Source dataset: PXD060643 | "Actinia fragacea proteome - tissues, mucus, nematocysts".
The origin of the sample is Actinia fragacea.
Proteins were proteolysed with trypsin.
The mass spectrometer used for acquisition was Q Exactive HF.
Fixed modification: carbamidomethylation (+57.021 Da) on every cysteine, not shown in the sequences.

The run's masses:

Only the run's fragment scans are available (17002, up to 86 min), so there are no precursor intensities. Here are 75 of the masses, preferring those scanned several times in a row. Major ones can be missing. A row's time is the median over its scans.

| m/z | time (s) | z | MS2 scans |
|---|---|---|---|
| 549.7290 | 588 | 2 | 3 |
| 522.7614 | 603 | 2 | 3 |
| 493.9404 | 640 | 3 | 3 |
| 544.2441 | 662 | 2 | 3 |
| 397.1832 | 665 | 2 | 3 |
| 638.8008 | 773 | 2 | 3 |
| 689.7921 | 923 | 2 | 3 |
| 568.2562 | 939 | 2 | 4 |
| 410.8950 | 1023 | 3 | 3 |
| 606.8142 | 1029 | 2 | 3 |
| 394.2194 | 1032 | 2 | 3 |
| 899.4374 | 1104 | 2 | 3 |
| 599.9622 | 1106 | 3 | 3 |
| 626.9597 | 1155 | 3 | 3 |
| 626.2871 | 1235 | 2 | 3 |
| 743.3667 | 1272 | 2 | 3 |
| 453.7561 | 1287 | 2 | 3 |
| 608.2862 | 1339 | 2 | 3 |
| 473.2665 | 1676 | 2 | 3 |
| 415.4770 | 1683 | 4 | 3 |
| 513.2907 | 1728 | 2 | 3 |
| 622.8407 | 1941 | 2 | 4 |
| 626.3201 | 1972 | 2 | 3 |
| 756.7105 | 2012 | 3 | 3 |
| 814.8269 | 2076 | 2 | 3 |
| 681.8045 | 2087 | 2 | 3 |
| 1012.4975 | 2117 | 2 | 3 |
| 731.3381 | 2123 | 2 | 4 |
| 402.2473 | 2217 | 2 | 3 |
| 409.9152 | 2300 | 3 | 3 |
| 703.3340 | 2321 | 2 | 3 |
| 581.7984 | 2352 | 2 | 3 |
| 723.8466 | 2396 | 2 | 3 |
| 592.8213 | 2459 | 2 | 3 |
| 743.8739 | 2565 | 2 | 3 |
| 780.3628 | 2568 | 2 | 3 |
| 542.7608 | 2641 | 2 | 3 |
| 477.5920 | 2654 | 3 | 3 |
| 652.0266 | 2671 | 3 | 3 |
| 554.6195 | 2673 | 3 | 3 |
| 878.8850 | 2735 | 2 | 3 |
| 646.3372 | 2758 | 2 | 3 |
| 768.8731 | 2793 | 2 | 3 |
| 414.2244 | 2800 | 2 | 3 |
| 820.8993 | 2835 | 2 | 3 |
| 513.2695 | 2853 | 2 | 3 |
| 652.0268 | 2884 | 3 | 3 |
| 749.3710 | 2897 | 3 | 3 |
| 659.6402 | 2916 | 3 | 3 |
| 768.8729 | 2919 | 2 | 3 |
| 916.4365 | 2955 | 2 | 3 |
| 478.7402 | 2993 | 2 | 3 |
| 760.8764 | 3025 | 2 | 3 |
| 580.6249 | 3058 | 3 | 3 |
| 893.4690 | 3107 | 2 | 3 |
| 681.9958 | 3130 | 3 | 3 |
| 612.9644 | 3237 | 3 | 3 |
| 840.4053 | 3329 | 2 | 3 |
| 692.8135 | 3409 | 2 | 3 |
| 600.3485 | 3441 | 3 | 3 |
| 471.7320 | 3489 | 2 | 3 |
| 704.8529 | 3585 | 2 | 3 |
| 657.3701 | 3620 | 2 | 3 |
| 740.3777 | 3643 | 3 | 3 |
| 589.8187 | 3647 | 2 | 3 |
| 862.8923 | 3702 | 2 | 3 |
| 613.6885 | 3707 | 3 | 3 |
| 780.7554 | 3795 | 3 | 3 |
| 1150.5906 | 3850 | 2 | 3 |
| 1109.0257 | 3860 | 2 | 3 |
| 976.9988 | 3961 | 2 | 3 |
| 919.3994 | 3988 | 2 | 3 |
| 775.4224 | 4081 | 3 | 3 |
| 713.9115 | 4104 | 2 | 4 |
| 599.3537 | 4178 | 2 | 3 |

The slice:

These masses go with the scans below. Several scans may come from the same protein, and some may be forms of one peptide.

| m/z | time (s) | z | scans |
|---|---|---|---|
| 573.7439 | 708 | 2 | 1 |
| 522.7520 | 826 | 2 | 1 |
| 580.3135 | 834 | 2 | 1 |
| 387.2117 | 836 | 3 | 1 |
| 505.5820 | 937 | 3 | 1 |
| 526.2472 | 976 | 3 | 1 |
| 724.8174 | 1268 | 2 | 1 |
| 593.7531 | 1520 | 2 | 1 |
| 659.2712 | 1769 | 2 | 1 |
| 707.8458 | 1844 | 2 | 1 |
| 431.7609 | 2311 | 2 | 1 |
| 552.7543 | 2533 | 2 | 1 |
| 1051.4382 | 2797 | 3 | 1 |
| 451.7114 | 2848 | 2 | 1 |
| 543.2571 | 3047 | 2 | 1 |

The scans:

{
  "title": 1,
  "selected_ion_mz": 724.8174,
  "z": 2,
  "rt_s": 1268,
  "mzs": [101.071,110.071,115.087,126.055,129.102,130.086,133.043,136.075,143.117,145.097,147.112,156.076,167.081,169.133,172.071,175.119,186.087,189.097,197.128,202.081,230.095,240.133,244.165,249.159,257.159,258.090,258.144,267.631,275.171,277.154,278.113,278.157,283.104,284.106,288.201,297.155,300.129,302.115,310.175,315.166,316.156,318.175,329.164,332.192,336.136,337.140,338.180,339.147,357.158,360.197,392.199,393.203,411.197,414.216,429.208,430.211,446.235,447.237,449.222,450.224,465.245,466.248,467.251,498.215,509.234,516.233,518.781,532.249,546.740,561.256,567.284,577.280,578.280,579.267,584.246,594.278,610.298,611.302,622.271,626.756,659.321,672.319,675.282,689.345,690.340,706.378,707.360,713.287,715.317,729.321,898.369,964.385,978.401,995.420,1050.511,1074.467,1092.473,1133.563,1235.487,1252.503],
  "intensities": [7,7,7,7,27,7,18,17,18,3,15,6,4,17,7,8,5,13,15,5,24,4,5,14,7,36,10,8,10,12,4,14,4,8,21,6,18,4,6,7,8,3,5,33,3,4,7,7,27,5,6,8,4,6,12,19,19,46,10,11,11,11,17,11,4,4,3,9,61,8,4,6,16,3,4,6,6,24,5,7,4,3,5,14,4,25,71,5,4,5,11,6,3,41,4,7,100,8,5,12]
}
Marked peaks: y1 +K = 147.112; y2 +Y = 310.175; y4 +CN = 584.246; y5 +E = 713.287; y7 +GQ = 898.369; y8 +P = 995.420; y8++ = 498.215; y9 +P = 1092.473; y9++ = 546.740; y10 +C = 1252.503; y10++ = 626.756; y11++ +P = 675.282; b2 +VP = 197.128; b3 +C = 357.158; y1-H2O = 129.102; y1-NH3 = 130.086; y8-NH3 = 978.401; y9-H2O = 1074.467; y10-NH3 = 1235.487; b3-H2O = 339.147; a2 = 169.133; a3 = 329.164; int. PPGQE = 509.234; Imm-Q = 101.071; Imm-C(cam) = 133.043; Imm-Y = 136.075
Candidates, best first:
1) VPCPPGQECNYK (0.99)
Protein: Uncharacterized protein LOC116293536 (LOC116293536, A0A6P8HW66, Actinia tenebrosa)

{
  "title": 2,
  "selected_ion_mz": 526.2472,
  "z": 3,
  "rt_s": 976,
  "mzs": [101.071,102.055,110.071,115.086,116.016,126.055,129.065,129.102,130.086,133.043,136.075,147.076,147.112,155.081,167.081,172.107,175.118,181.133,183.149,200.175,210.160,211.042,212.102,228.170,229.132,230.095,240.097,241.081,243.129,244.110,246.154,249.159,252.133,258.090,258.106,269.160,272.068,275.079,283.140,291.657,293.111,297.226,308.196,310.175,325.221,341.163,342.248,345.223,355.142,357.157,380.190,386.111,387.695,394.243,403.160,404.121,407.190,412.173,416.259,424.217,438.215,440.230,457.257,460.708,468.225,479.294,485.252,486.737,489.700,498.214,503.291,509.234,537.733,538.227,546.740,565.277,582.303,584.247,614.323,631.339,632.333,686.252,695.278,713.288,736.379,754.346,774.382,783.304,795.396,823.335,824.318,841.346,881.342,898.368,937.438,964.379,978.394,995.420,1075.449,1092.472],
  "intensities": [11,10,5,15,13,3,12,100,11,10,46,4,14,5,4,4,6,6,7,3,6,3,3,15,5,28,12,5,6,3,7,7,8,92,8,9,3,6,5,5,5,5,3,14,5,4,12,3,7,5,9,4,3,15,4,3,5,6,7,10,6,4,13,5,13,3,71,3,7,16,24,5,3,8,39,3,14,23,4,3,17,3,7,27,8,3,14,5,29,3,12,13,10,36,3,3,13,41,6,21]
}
Compared with scan 1, this peptide measures about 128.10 Da heavier. Shared peaks include scan 1's y2, y4, y5, y7, y8, y8++, y9 and y9++. Moved by the same mass: scan 1's b2 to 325.221 (b3 here), b3 to 485.252 (b4 here).
Marked peaks: y1 +K = 147.112; y2 +Y = 310.175; y3 +N = 424.217; y4 +C = 584.247; y5 +E = 713.288; y6 +Q = 841.346; y7 +G = 898.368; y8 +P = 995.420; y8++ = 498.214; y9 +P = 1092.472; y9++ = 546.740; b2 +KV = 228.170; b3 +P = 325.221; b4 +C = 485.252; b4++ = 243.129; b5 +P = 582.303; b5++ = 291.657; b7 +PG = 736.379; y1-H2O = 129.102; y1-NH3 = 130.086; y2-NH3++ = 147.076; y3-NH3 = 407.190; y5-H2O = 695.278; y6-H2O = 823.335; y6-NH3 = 824.318; y6-H2O++ = 412.173; y7-NH3 = 881.342; y8-NH3 = 978.394; y8-NH3++ = 489.700; y9-NH3 = 1075.449; y9-H2O++ = 537.733; y9-NH3++ = 538.227; b2-H2O = 210.160; b3-NH3 = 308.196; b4-NH3 = 468.225; b5-NH3 = 565.277; b5-NH3++ = 283.140; a2 = 200.175; a3 = 297.226; a4 = 457.257; int. PG = 155.081; int. PC-CO = 230.095; int. QE-H2O = 240.097; int. PPG = 252.133; int. PC = 258.090; int. QE = 258.106; int. CN = 275.079; int. PCP = 355.142; int. VPC = 357.157; int. PPGQ = 380.190; int. ECN-H2O = 386.111; int. ECN = 404.121; int. PPGQE = 509.234; int. PGQECN = 686.252; Imm-Q = 101.071; Imm-E = 102.055; Imm-C(cam) = 133.043; Imm-Y = 136.075
Candidates, best first:
1) KVPCPPGQECNYK (0.99)
Protein: Uncharacterized protein LOC116293536 (LOC116293536, A0A6P8HW66, Actinia tenebrosa)

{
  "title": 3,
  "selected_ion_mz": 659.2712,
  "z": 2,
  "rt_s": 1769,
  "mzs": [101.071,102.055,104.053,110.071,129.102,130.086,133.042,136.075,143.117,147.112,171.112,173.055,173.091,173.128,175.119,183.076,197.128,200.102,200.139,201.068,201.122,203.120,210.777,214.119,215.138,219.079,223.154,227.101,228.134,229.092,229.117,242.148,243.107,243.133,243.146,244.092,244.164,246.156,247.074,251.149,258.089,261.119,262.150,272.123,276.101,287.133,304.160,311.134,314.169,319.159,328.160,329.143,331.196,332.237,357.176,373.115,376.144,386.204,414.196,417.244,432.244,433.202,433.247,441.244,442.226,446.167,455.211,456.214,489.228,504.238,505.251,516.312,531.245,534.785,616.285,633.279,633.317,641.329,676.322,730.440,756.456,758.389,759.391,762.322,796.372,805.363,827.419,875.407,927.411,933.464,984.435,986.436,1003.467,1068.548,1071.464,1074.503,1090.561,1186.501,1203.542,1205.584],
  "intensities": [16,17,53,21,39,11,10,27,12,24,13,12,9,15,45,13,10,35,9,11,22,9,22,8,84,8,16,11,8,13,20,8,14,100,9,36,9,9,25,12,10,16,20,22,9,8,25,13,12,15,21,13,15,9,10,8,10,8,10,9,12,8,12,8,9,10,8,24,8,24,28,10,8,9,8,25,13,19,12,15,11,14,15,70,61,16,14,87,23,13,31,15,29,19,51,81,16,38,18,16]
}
Marked peaks: y1 +R = 175.119; y2 +A = 246.156; y4 +CV = 505.251; y5 +Q = 633.317; y6 +Y = 796.372; y7 +M = 927.411; y8 +G = 984.435; y9 +S = 1071.464; y10 +D = 1186.501; b2 +MD = 247.074; y5-NH3 = 616.285; b4-H2O = 373.115; a2 = 219.079; int. SGM-H2O = 258.089; int. SGM = 276.101; Imm-Q = 101.071; Imm-M = 104.053; Imm-C(cam) = 133.042; Imm-Y = 136.075
Candidates, best first:
1) MDSGMYQCVAR (0.99)
Protein: Tyrosine-protein kinase receptor (LOC116295015, A0A6P8HTK6, Actinia tenebrosa)

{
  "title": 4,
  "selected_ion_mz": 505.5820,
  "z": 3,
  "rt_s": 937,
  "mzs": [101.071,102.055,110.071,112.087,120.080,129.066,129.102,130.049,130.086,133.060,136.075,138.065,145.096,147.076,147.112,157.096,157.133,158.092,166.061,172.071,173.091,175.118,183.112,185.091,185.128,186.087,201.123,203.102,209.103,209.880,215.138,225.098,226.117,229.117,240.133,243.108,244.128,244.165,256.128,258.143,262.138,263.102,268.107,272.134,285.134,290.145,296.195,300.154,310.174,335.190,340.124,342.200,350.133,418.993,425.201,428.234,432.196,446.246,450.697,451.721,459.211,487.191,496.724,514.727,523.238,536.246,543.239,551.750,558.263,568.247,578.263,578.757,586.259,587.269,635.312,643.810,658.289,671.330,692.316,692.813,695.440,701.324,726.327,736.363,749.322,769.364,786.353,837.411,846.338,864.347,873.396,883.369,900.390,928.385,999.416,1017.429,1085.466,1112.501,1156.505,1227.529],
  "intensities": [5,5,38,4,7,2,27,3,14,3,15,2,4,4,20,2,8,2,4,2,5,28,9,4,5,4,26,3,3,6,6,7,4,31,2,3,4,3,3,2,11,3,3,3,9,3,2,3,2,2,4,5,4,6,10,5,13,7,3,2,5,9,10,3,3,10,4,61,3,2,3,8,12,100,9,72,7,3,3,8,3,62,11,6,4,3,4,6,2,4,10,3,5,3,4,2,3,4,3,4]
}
Marked peaks: y1 +R = 175.118; y2 +D = 290.145; y3 +R = 446.246; y8++ = 459.211; y9++ +Q = 523.238; y10++ +G = 551.750; y11++ +A = 587.269; y12++ +I = 643.810; y13++ +D = 701.324; b2 +ID = 229.117; b3 +I = 342.200; y1-NH3 = 158.092; y2-H2O = 272.134; y3-H2O = 428.234; y6-NH3 = 658.289; y8-NH3 = 900.390; y8-NH3++ = 450.697; y9-NH3++ = 514.727; y10-NH3 = 1085.466; y10-NH3++ = 543.239; y11-NH3 = 1156.505; y11-H2O++ = 578.263; y11-NH3++ = 578.757; y13-H2O++ = 692.316; y13-NH3++ = 692.813; a2 = 201.123; int. AG = 129.066; int. IA-CO = 157.133; int. IA = 185.128; int. GQ = 186.087; int. QN = 243.108; int. DIA = 300.154; Imm-Q = 101.071; Imm-R-NH3 = 112.087
Candidates, best first:
1) IDIAGQNQGGDRDR (0.99)
Protein: Eukaryotic translation initiation factor 4B-like isoform X1 (LOC116299322, A0A6P8I5I8, Actinia tenebrosa)

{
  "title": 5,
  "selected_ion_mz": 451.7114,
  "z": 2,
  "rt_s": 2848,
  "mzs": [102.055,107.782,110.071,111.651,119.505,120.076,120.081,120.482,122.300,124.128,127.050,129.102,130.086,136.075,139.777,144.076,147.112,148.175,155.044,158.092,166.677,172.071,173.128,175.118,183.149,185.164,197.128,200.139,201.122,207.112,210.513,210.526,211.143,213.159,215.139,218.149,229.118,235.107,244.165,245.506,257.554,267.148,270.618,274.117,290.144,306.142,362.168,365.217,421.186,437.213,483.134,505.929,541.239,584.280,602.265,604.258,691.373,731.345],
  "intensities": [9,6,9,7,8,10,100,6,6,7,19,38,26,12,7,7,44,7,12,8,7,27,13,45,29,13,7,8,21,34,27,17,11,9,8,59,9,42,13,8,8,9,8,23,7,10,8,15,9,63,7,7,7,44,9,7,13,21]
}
Marked peaks: y1 +R = 175.118; y2 +D = 290.144; y3 +F = 437.213; y4 +F = 584.280; y5 +F = 731.345; b2 +GN = 172.071; y1-NH3 = 158.092; b2-NH3 = 155.044; a2 = 144.076; Imm-F = 120.081
Candidates, best first:
1) GNFFFDR (0.98)
Protein: BTB/POZ domain-containing protein KCTD21-like (LOC116300765, A0A6P8IFM8, Actinia tenebrosa)

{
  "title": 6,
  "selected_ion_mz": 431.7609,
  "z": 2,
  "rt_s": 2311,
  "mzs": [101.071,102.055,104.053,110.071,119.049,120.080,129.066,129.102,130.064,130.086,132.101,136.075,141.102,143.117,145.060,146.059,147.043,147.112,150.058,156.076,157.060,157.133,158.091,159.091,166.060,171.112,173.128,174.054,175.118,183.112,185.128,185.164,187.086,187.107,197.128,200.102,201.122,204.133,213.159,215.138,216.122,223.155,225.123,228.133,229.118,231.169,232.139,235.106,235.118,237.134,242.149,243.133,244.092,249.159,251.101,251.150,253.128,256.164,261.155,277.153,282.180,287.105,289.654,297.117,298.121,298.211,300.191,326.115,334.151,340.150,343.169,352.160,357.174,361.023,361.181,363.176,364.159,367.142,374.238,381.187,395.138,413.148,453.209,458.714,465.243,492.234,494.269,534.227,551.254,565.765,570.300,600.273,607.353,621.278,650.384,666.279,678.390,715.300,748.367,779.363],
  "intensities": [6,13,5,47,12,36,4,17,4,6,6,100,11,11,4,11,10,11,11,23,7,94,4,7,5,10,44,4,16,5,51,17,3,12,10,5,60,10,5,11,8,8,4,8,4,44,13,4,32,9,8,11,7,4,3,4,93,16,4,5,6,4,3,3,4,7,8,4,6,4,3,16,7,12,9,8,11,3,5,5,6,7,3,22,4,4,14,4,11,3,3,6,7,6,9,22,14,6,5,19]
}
Marked peaks: y1 +H = 156.076; y2 +P = 253.128; y3 +Q = 381.187; y4 +L = 494.269; y5 +I = 607.353; y6 +A = 678.390; b2 +AL = 185.128; b3 +A = 256.164; y2-H2O = 235.118; y3-H2O = 363.176; y3-NH3 = 364.159; a2 = 157.133; int. LAI = 298.211; Imm-Q = 101.071; Imm-H = 110.071
Candidates, best first:
1) ALAILQPH (0.99)
Protein: Vacuolar protein sorting-associated protein VTA1 homolog (LOC116304256, A0A6P8IUH1, Actinia tenebrosa)

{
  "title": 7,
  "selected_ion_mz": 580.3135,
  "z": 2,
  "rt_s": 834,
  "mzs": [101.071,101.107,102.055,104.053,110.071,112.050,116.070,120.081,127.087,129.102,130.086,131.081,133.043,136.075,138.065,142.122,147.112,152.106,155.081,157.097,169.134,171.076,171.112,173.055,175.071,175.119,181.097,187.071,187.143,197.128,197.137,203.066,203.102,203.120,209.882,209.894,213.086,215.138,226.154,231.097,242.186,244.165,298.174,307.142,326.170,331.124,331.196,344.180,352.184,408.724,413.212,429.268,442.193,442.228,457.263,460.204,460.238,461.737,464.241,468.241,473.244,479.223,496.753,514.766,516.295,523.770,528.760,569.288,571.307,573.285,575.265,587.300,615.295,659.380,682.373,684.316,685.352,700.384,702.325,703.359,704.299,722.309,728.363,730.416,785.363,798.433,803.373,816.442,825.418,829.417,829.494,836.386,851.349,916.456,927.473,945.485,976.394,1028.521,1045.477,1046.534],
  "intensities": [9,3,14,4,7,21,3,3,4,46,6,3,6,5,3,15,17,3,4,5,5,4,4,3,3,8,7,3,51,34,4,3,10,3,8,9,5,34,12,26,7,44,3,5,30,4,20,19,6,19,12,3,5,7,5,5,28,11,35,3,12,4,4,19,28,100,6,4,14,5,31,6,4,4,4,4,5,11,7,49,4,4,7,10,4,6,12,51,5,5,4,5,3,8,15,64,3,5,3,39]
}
Marked peaks: y1 +K = 147.112; y2 +P = 244.165; y3 +S = 331.196; y4 +E = 460.238; y5 +D = 575.265; y6 +K = 703.359; y6++ = 352.184; y7 +L = 816.442; y7++ = 408.724; y8 +E = 945.485; y8++ = 473.244; y9 +T = 1046.534; y9++ = 523.770; b2 +IT = 215.138; b3 +E = 344.180; b4 +L = 457.263; b6 +KD = 700.384; b8 +ES = 916.456; y1-H2O = 129.102; y1-NH3 = 130.086; y2-H2O = 226.154; y4-H2O = 442.228; y6-H2O = 685.352; y7-H2O = 798.433; y8-H2O = 927.473; y8-H2O++ = 464.241; y9-H2O = 1028.521; y9-H2O++ = 514.766; b2-H2O = 197.128; b3-H2O = 326.170; b6-H2O = 682.373; a2 = 187.143; a4 = 429.268; p-H2O++ = 571.307; int. TE-CO = 203.102; int. TE-H2O = 213.086; int. TE = 231.097; int. LK = 242.186; int. KDES = 460.204; Imm-K = 101.107; Imm-E = 102.055
Candidates, best first:
1) ITELKDESPK (0.99)
Protein: Uncharacterized protein LOC116293536 (LOC116293536, A0A6P8HW66, Actinia tenebrosa)

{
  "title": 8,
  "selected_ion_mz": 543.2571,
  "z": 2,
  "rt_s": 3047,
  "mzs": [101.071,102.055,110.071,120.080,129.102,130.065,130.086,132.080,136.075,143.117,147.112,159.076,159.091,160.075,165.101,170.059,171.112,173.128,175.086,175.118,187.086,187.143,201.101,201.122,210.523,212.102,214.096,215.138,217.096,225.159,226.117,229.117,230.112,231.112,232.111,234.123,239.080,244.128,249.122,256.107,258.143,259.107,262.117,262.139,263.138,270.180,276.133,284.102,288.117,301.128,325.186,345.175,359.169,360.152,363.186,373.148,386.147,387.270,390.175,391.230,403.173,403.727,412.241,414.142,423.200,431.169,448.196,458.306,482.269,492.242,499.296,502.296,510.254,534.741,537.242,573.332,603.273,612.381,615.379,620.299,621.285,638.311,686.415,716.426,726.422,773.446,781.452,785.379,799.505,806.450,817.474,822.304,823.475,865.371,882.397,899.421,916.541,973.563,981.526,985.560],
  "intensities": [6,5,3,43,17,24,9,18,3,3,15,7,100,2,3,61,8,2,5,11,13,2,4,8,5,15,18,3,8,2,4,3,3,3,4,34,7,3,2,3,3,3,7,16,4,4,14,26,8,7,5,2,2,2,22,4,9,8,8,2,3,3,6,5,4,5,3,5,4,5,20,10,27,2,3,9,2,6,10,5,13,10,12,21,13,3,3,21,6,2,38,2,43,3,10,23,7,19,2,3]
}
Marked peaks: y1 +K = 147.112; y2 +D = 262.139; y3 +T = 363.186; y4 +F = 510.254; y5 +Q = 638.311; y6 +F = 785.379; y7 +N = 899.421; b2 +WN = 301.128; b3 +F = 448.196; y1-H2O = 129.102; y1-NH3 = 130.086; y2-H2O = 244.128; y3-H2O = 345.175; y4-H2O = 492.242; y5-H2O = 620.299; y5-NH3 = 621.285; y7-NH3 = 882.397; b2-NH3 = 284.102; b3-NH3 = 431.169; p-NH3++ = 534.741; int. NFQ = 390.175; int. FQF = 423.200; int. NFQF = 537.242; Imm-Q = 101.071; Imm-F = 120.080; Imm-W = 159.091
Candidates, best first:
1) WNFQFTDK (0.99)
Protein: Uncharacterized protein LOC116293536 (LOC116293536, A0A6P8HW66, Actinia tenebrosa)
Likely co-fragmented peptide: NFPNLPNLR, 2+, precursor 542.80. Ions: y1 = 175.118; b2 = 262.117; b3 = 359.169; y4 = 499.296; y5 = 612.381; y6 = 726.422; y7 = 823.475

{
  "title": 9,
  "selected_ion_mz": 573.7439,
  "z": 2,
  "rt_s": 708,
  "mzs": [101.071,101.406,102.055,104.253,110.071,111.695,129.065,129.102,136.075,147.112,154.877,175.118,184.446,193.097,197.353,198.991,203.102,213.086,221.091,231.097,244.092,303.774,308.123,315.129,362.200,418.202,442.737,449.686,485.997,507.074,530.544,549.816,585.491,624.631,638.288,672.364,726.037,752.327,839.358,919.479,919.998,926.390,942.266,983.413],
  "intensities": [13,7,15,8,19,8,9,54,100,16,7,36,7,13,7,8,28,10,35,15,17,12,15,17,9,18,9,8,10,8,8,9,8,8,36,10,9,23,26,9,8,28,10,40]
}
Marked peaks: y1 +R = 175.118; y3 +QD = 418.202; y5 +GY = 638.288; y6 +N = 752.327; y7 +S = 839.358; y8 +S = 926.390; y9 +G = 983.413; b2 +YG = 221.091; b3 +S = 308.123; a2 = 193.097; int. QD = 244.092; Imm-Q = 101.071; Imm-Y = 136.075
Candidates, best first:
1) YGSSNGYQDR (0.99)
Protein: Eukaryotic translation initiation factor 4B-like isoform X1 (LOC116299322, A0A6P8I5I8, Actinia tenebrosa)

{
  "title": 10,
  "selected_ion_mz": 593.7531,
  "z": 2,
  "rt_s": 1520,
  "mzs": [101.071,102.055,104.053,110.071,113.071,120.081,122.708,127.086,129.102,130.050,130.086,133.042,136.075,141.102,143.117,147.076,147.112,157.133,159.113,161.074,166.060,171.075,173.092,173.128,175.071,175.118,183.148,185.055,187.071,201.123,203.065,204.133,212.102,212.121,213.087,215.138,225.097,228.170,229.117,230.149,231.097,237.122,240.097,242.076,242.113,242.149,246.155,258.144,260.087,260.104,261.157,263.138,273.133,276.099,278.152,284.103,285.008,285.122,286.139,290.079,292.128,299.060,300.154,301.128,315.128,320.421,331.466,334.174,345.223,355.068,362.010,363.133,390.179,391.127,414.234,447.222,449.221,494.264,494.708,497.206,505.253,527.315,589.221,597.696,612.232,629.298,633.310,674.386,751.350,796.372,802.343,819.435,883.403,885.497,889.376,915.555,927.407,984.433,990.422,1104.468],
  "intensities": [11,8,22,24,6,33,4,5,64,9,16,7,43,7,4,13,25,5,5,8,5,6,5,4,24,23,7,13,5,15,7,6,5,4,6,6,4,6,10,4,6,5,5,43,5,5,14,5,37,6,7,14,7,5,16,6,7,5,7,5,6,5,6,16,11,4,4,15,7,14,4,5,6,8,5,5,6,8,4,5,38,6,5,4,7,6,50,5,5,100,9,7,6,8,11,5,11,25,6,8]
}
Against scan 3, the neutral mass is about 131.04 Da lighter. The peaks in common include that scan's y1, y2, y4, y5, y6, y7 and y8.
Marked peaks: y1 +R = 175.118; y2 +A = 246.155; y3 +V = 345.223; y4 +C = 505.253; y5 +Q = 633.310; y6 +Y = 796.372; y7 +M = 927.407; y8 +G = 984.433; b2 +DS = 203.065; b3 +G = 260.087; b4 +M = 391.127; y6-NH3++ = 390.179; b2-H2O = 185.055; b3-H2O = 242.076; a2 = 175.071; a4 = 363.133; int. CV = 260.104; int. SGM = 276.099; int. YQ = 292.128; Imm-Q = 101.071; Imm-M = 104.053; Imm-C(cam) = 133.042; Imm-Y = 136.075
Candidates, best first:
1) DSGMYQCVAR (0.99)
Protein: Tyrosine-protein kinase receptor (LOC116295015, A0A6P8HTK6, Actinia tenebrosa)

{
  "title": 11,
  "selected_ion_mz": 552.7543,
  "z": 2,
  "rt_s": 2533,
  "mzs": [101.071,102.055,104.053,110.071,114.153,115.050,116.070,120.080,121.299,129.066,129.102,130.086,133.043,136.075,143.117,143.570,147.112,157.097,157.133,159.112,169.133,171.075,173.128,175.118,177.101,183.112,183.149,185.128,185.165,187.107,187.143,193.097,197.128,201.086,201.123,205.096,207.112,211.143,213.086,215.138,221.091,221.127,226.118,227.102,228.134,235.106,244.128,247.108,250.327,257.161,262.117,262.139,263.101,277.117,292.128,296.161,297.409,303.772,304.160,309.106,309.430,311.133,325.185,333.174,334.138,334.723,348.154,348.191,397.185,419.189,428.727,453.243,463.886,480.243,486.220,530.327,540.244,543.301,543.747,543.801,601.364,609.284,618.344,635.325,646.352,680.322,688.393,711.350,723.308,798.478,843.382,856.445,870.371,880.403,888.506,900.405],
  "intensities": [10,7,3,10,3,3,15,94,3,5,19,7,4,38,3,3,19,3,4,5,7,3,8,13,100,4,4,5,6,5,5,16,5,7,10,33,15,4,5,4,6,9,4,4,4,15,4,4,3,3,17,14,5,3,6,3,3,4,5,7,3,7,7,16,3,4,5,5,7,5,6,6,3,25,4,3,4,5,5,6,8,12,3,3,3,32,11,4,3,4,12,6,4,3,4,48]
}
Marked peaks: y1 +K = 147.112; y2 +D = 262.139; y3 +A = 333.174; y4 +F = 480.243; y5 +E = 609.284; y6 +A = 680.322; y8 +GY = 900.405; b2 +GF = 205.096; b3 +G = 262.117; y1-H2O = 129.102; y1-NH3 = 130.086; y2-H2O = 244.128; a2 = 177.101; p-H2O++ = 543.747; int. GY-CO = 193.097; int. AE = 201.086; int. YA-CO = 207.112; int. GY = 221.091; int. YA = 235.106; int. EF = 277.117; int. GYA = 292.128; int. FAD = 334.138; int. AEF = 348.154; int. AEFA = 419.189; Imm-E = 102.055; Imm-F = 120.080; Imm-Y = 136.075
Candidates, best first:
1) GFGYAEFADK (0.99)
Protein: Eukaryotic translation initiation factor 4B-like isoform X1 (LOC116299322, A0A6P8I5I8, Actinia tenebrosa)

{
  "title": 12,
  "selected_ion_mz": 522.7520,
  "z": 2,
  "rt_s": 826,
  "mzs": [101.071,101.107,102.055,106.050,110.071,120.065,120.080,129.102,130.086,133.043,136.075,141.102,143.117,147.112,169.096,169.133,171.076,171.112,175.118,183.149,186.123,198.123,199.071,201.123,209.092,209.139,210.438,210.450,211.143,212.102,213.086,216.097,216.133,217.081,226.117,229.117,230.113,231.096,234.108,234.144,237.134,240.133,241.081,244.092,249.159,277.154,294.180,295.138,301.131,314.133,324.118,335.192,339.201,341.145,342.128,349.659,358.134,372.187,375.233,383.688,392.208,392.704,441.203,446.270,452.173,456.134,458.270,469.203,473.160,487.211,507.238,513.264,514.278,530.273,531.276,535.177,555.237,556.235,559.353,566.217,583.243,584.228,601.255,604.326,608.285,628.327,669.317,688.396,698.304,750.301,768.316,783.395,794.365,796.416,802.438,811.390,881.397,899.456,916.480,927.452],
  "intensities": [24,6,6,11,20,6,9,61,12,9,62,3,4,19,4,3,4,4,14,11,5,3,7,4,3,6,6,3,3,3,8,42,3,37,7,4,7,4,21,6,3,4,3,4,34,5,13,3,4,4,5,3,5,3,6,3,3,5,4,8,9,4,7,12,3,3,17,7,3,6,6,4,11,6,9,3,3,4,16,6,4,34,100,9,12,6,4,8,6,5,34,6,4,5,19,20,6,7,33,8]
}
Marked peaks: y1 +S = 106.050; y2 +Q = 234.108; b3 +KQD = 372.187; b4 +D = 487.211; b5 +N = 601.255; b5++ = 301.131; b6 +P = 698.304; b6++ = 349.659; b7 +I = 811.390; y2-H2O = 216.097; y2-NH3 = 217.081; b2-NH3 = 240.133; b4-H2O = 469.203; b5-H2O = 583.243; b5-NH3 = 584.228; b6-NH3++ = 341.145; b7-NH3 = 794.365; a1 = 101.107; a7 = 783.395; int. PIQ = 339.201; int. QDDN = 473.160; Imm-Q = 101.071
Candidates, best first:
1) KQDDNPIQS (0.99)
Protein: Uncharacterized protein LOC116293536 (LOC116293536, A0A6P8HW66, Actinia tenebrosa)

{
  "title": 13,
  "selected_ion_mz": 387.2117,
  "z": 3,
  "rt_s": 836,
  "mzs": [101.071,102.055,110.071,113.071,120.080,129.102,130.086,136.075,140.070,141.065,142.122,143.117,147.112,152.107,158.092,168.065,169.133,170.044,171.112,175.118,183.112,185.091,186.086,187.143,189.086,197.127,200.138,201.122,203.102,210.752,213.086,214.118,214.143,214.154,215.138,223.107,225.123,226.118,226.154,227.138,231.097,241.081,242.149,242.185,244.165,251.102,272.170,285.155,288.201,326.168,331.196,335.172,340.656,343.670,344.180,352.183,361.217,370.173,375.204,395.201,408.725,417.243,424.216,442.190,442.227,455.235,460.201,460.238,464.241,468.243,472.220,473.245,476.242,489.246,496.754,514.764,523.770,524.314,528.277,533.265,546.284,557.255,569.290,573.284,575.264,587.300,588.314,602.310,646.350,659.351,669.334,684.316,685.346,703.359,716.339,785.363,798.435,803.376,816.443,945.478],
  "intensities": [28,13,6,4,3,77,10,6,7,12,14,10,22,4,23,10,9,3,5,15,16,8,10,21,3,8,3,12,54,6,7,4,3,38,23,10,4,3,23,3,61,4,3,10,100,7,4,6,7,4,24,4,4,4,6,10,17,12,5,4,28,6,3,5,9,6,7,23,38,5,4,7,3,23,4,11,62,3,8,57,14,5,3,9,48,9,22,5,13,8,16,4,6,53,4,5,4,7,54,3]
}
Same neutral mass as scan 7, in a different charge state and at about the same time. Shared peaks include that scan's y5, y6, y6++, y7, y7++, y8, y8++ and y9++.
Marked peaks: y1 +K = 147.112; y2 +P = 244.165; y3 +S = 331.196; y4 +E = 460.238; y5 +D = 575.264; y6 +K = 703.359; y6++ = 352.183; y7 +L = 816.443; y7++ = 408.725; y8 +E = 945.478; y8++ = 473.245; y9++ +T = 523.770; b2 +IT = 215.138; b3 +E = 344.180; y1-H2O = 129.102; y1-NH3 = 130.086; y2-H2O = 226.154; y2-NH3 = 227.138; y4-H2O = 442.227; y5-H2O = 557.255; y6-H2O = 685.346; y6-NH3++ = 343.670; y7-H2O = 798.435; y8-H2O++ = 464.241; y9-H2O++ = 514.764; b2-H2O = 197.127; b3-H2O = 326.168; a2 = 187.143; int. SP = 185.091; int. TE-CO = 203.102; int. TE-H2O = 213.086; int. TE = 231.097; int. LK = 242.185; int. KDES = 460.201; Imm-E = 102.055
Candidates, best first:
1) ITELKDESPK (0.99)
Protein: Uncharacterized protein LOC116293536 (LOC116293536, A0A6P8HW66, Actinia tenebrosa)

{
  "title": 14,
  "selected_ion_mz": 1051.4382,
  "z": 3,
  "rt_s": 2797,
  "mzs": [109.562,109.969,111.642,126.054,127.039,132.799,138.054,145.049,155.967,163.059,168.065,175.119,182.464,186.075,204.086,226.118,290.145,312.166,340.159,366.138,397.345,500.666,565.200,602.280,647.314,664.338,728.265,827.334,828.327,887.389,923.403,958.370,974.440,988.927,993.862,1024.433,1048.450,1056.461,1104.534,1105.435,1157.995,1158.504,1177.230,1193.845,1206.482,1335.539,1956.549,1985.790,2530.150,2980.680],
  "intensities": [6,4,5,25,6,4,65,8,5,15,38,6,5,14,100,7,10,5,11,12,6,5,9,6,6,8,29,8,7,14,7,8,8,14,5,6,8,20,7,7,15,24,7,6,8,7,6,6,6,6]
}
Marked peaks: y1 +R = 175.119; y2 +D = 290.145; y4 +CD = 565.200; y5 +Y = 728.265; y6 +V = 827.334; y7 +M = 958.370; y8 +F = 1105.435; y9 +T = 1206.482; b4 = 340.159; b7 +PQV = 664.338; b7-NH3 = 647.314; a4 = 312.166; ox HexNAc fragment = 138.054; ox HexNAc-2H2O = 168.065; ox HexNAc-H2O = 186.075; ox HexNAc = 204.086; ox HexHexNAc = 366.138; Y0++ = 1056.461; Y1++ = 1157.995; int. PQ = 226.118; Y1++ M+1 = 1158.504
Candidates, best first:
1) GPNAPQVNQTFMVYCDDR with an N-glycan of about 1038 Da, composition not settled, taking the precursor as the M+2 isotope peak (0.90)
Protein: Uncharacterized protein LOC116293536 (LOC116293536, A0A6P8HW66, Actinia tenebrosa)

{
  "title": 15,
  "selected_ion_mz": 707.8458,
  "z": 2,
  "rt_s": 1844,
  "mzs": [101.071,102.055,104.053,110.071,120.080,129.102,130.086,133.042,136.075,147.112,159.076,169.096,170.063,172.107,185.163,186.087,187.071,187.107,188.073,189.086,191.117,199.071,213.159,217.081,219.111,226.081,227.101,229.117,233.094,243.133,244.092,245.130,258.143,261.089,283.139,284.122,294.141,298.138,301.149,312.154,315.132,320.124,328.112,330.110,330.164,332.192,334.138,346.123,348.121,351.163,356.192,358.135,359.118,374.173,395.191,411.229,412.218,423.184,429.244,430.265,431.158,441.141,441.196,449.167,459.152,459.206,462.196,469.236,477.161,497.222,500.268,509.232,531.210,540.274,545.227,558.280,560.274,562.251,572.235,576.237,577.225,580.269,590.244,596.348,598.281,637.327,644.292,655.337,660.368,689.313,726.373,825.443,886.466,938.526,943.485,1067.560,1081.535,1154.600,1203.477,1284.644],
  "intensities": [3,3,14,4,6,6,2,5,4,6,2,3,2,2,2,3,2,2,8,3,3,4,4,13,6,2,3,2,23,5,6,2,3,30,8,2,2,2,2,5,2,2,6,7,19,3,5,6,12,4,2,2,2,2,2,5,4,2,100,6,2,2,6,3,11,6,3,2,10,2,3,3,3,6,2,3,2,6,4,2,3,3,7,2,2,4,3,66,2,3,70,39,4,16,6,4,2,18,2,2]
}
Marked peaks: y1 +K = 147.112; y3 +GQ = 332.192; y4 +P = 429.244; y5 +E = 558.280; y6 +P = 655.337; y7 +A = 726.373; y8 +V = 825.443; y9 +L = 938.526; y10 +E = 1067.560; y11 +S = 1154.600; b2 +ME = 261.089; b3 +S = 348.121; b4 +E = 477.161; b5 +L = 590.244; b6 +V = 689.313; y1-H2O = 129.102; y1-NH3 = 130.086; y2-NH3 = 258.143; y4-NH3 = 412.218; y5-H2O = 540.274; y6-H2O = 637.327; b3-H2O = 330.110; b4-H2O = 459.152; b5-H2O = 572.235; a2 = 233.094; a3 = 320.124; a4 = 449.167; a5 = 562.251; int. AP = 169.096; int. LV-CO = 185.163; int. GQ = 186.087; int. ES-CO = 189.086; int. ES-H2O = 199.071; int. LV = 213.159; int. ES = 217.081; int. PE = 227.101; int. EL = 243.133; int. PGQ = 283.139; int. EPG = 284.122; int. APE = 298.138; int. SEL-H2O = 312.154; int. ESE-H2O = 328.112; int. SEL = 330.164; int. ESE = 346.123; int. APEP = 395.191; int. ESEL = 459.206; int. PEPGQ = 509.232; Imm-Q = 101.071; Imm-E = 102.055; Imm-M = 104.053
Candidates, best first:
1) MESELVAPEPGQK (0.99)
Protein: Uncharacterized protein LOC116293536 (LOC116293536, A0A6P8HW66, Actinia tenebrosa)

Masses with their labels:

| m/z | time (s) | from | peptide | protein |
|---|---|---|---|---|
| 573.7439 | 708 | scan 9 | YGSSNGYQDR | Eukaryotic translation initiation factor 4B-like isoform X1 (A0A6P8I5I8) |
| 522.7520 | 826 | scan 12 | KQDDNPIQS | Uncharacterized protein LOC116293536 (A0A6P8HW66) |
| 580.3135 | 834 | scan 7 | ITELKDESPK | Uncharacterized protein LOC116293536 (A0A6P8HW66) |
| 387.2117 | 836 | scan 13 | ITELKDESPK | Uncharacterized protein LOC116293536 (A0A6P8HW66) |
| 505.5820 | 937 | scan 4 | IDIAGQNQGGDRDR | Eukaryotic translation initiation factor 4B-like isoform X1 (A0A6P8I5I8) |
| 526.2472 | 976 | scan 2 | KVPCPPGQECNYK | Uncharacterized protein LOC116293536 (A0A6P8HW66) |
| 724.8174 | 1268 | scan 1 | VPCPPGQECNYK | Uncharacterized protein LOC116293536 (A0A6P8HW66) |
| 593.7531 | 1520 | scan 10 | DSGMYQCVAR | Tyrosine-protein kinase receptor (A0A6P8HTK6) |
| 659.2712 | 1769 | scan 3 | MDSGMYQCVAR | Tyrosine-protein kinase receptor (A0A6P8HTK6) |
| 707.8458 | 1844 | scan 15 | MESELVAPEPGQK | Uncharacterized protein LOC116293536 (A0A6P8HW66) |
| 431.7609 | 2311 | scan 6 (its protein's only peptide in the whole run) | ALAILQPH | Vacuolar protein sorting-associated protein VTA1 homolog (A0A6P8IUH1) (rests on one peptide) |
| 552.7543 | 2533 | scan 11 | GFGYAEFADK | Eukaryotic translation initiation factor 4B-like isoform X1 (A0A6P8I5I8) |
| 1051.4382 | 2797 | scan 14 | GPNAPQVNQTFMVYCDDR with an N-glycan of about 1038 Da, composition not settled, taking the precursor as the M+2 isotope peak | Uncharacterized protein LOC116293536 (A0A6P8HW66) |
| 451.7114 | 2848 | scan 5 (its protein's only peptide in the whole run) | GNFFFDR | BTB/POZ domain-containing protein KCTD21-like (A0A6P8IFM8) (rests on one peptide) |
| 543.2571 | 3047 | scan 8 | WNFQFTDK | Uncharacterized protein LOC116293536 (A0A6P8HW66) |

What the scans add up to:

- Scans 1, 2, 7, 8, 12, 13, 14 and 15: 7 peptides of Uncharacterized protein LOC116293536 (LOC116293536, A0A6P8HW66, Actinia tenebrosa). These scans cover residues 134-141, 291-299, 306-336 and 401-423 of its 1703 residues.
- Scans 3 and 10: 2 peptides of Tyrosine-protein kinase receptor (LOC116295015, A0A6P8HTK6, Actinia tenebrosa). These scans cover residues 472-482 of its 1040 residues.
- Scans 4, 9 and 11: 3 peptides of Eukaryotic translation initiation factor 4B-like isoform X1 (LOC116299322, A0A6P8I5I8, Actinia tenebrosa). These scans cover residues 141-150, 171-184 and 213-222 of its 777 residues.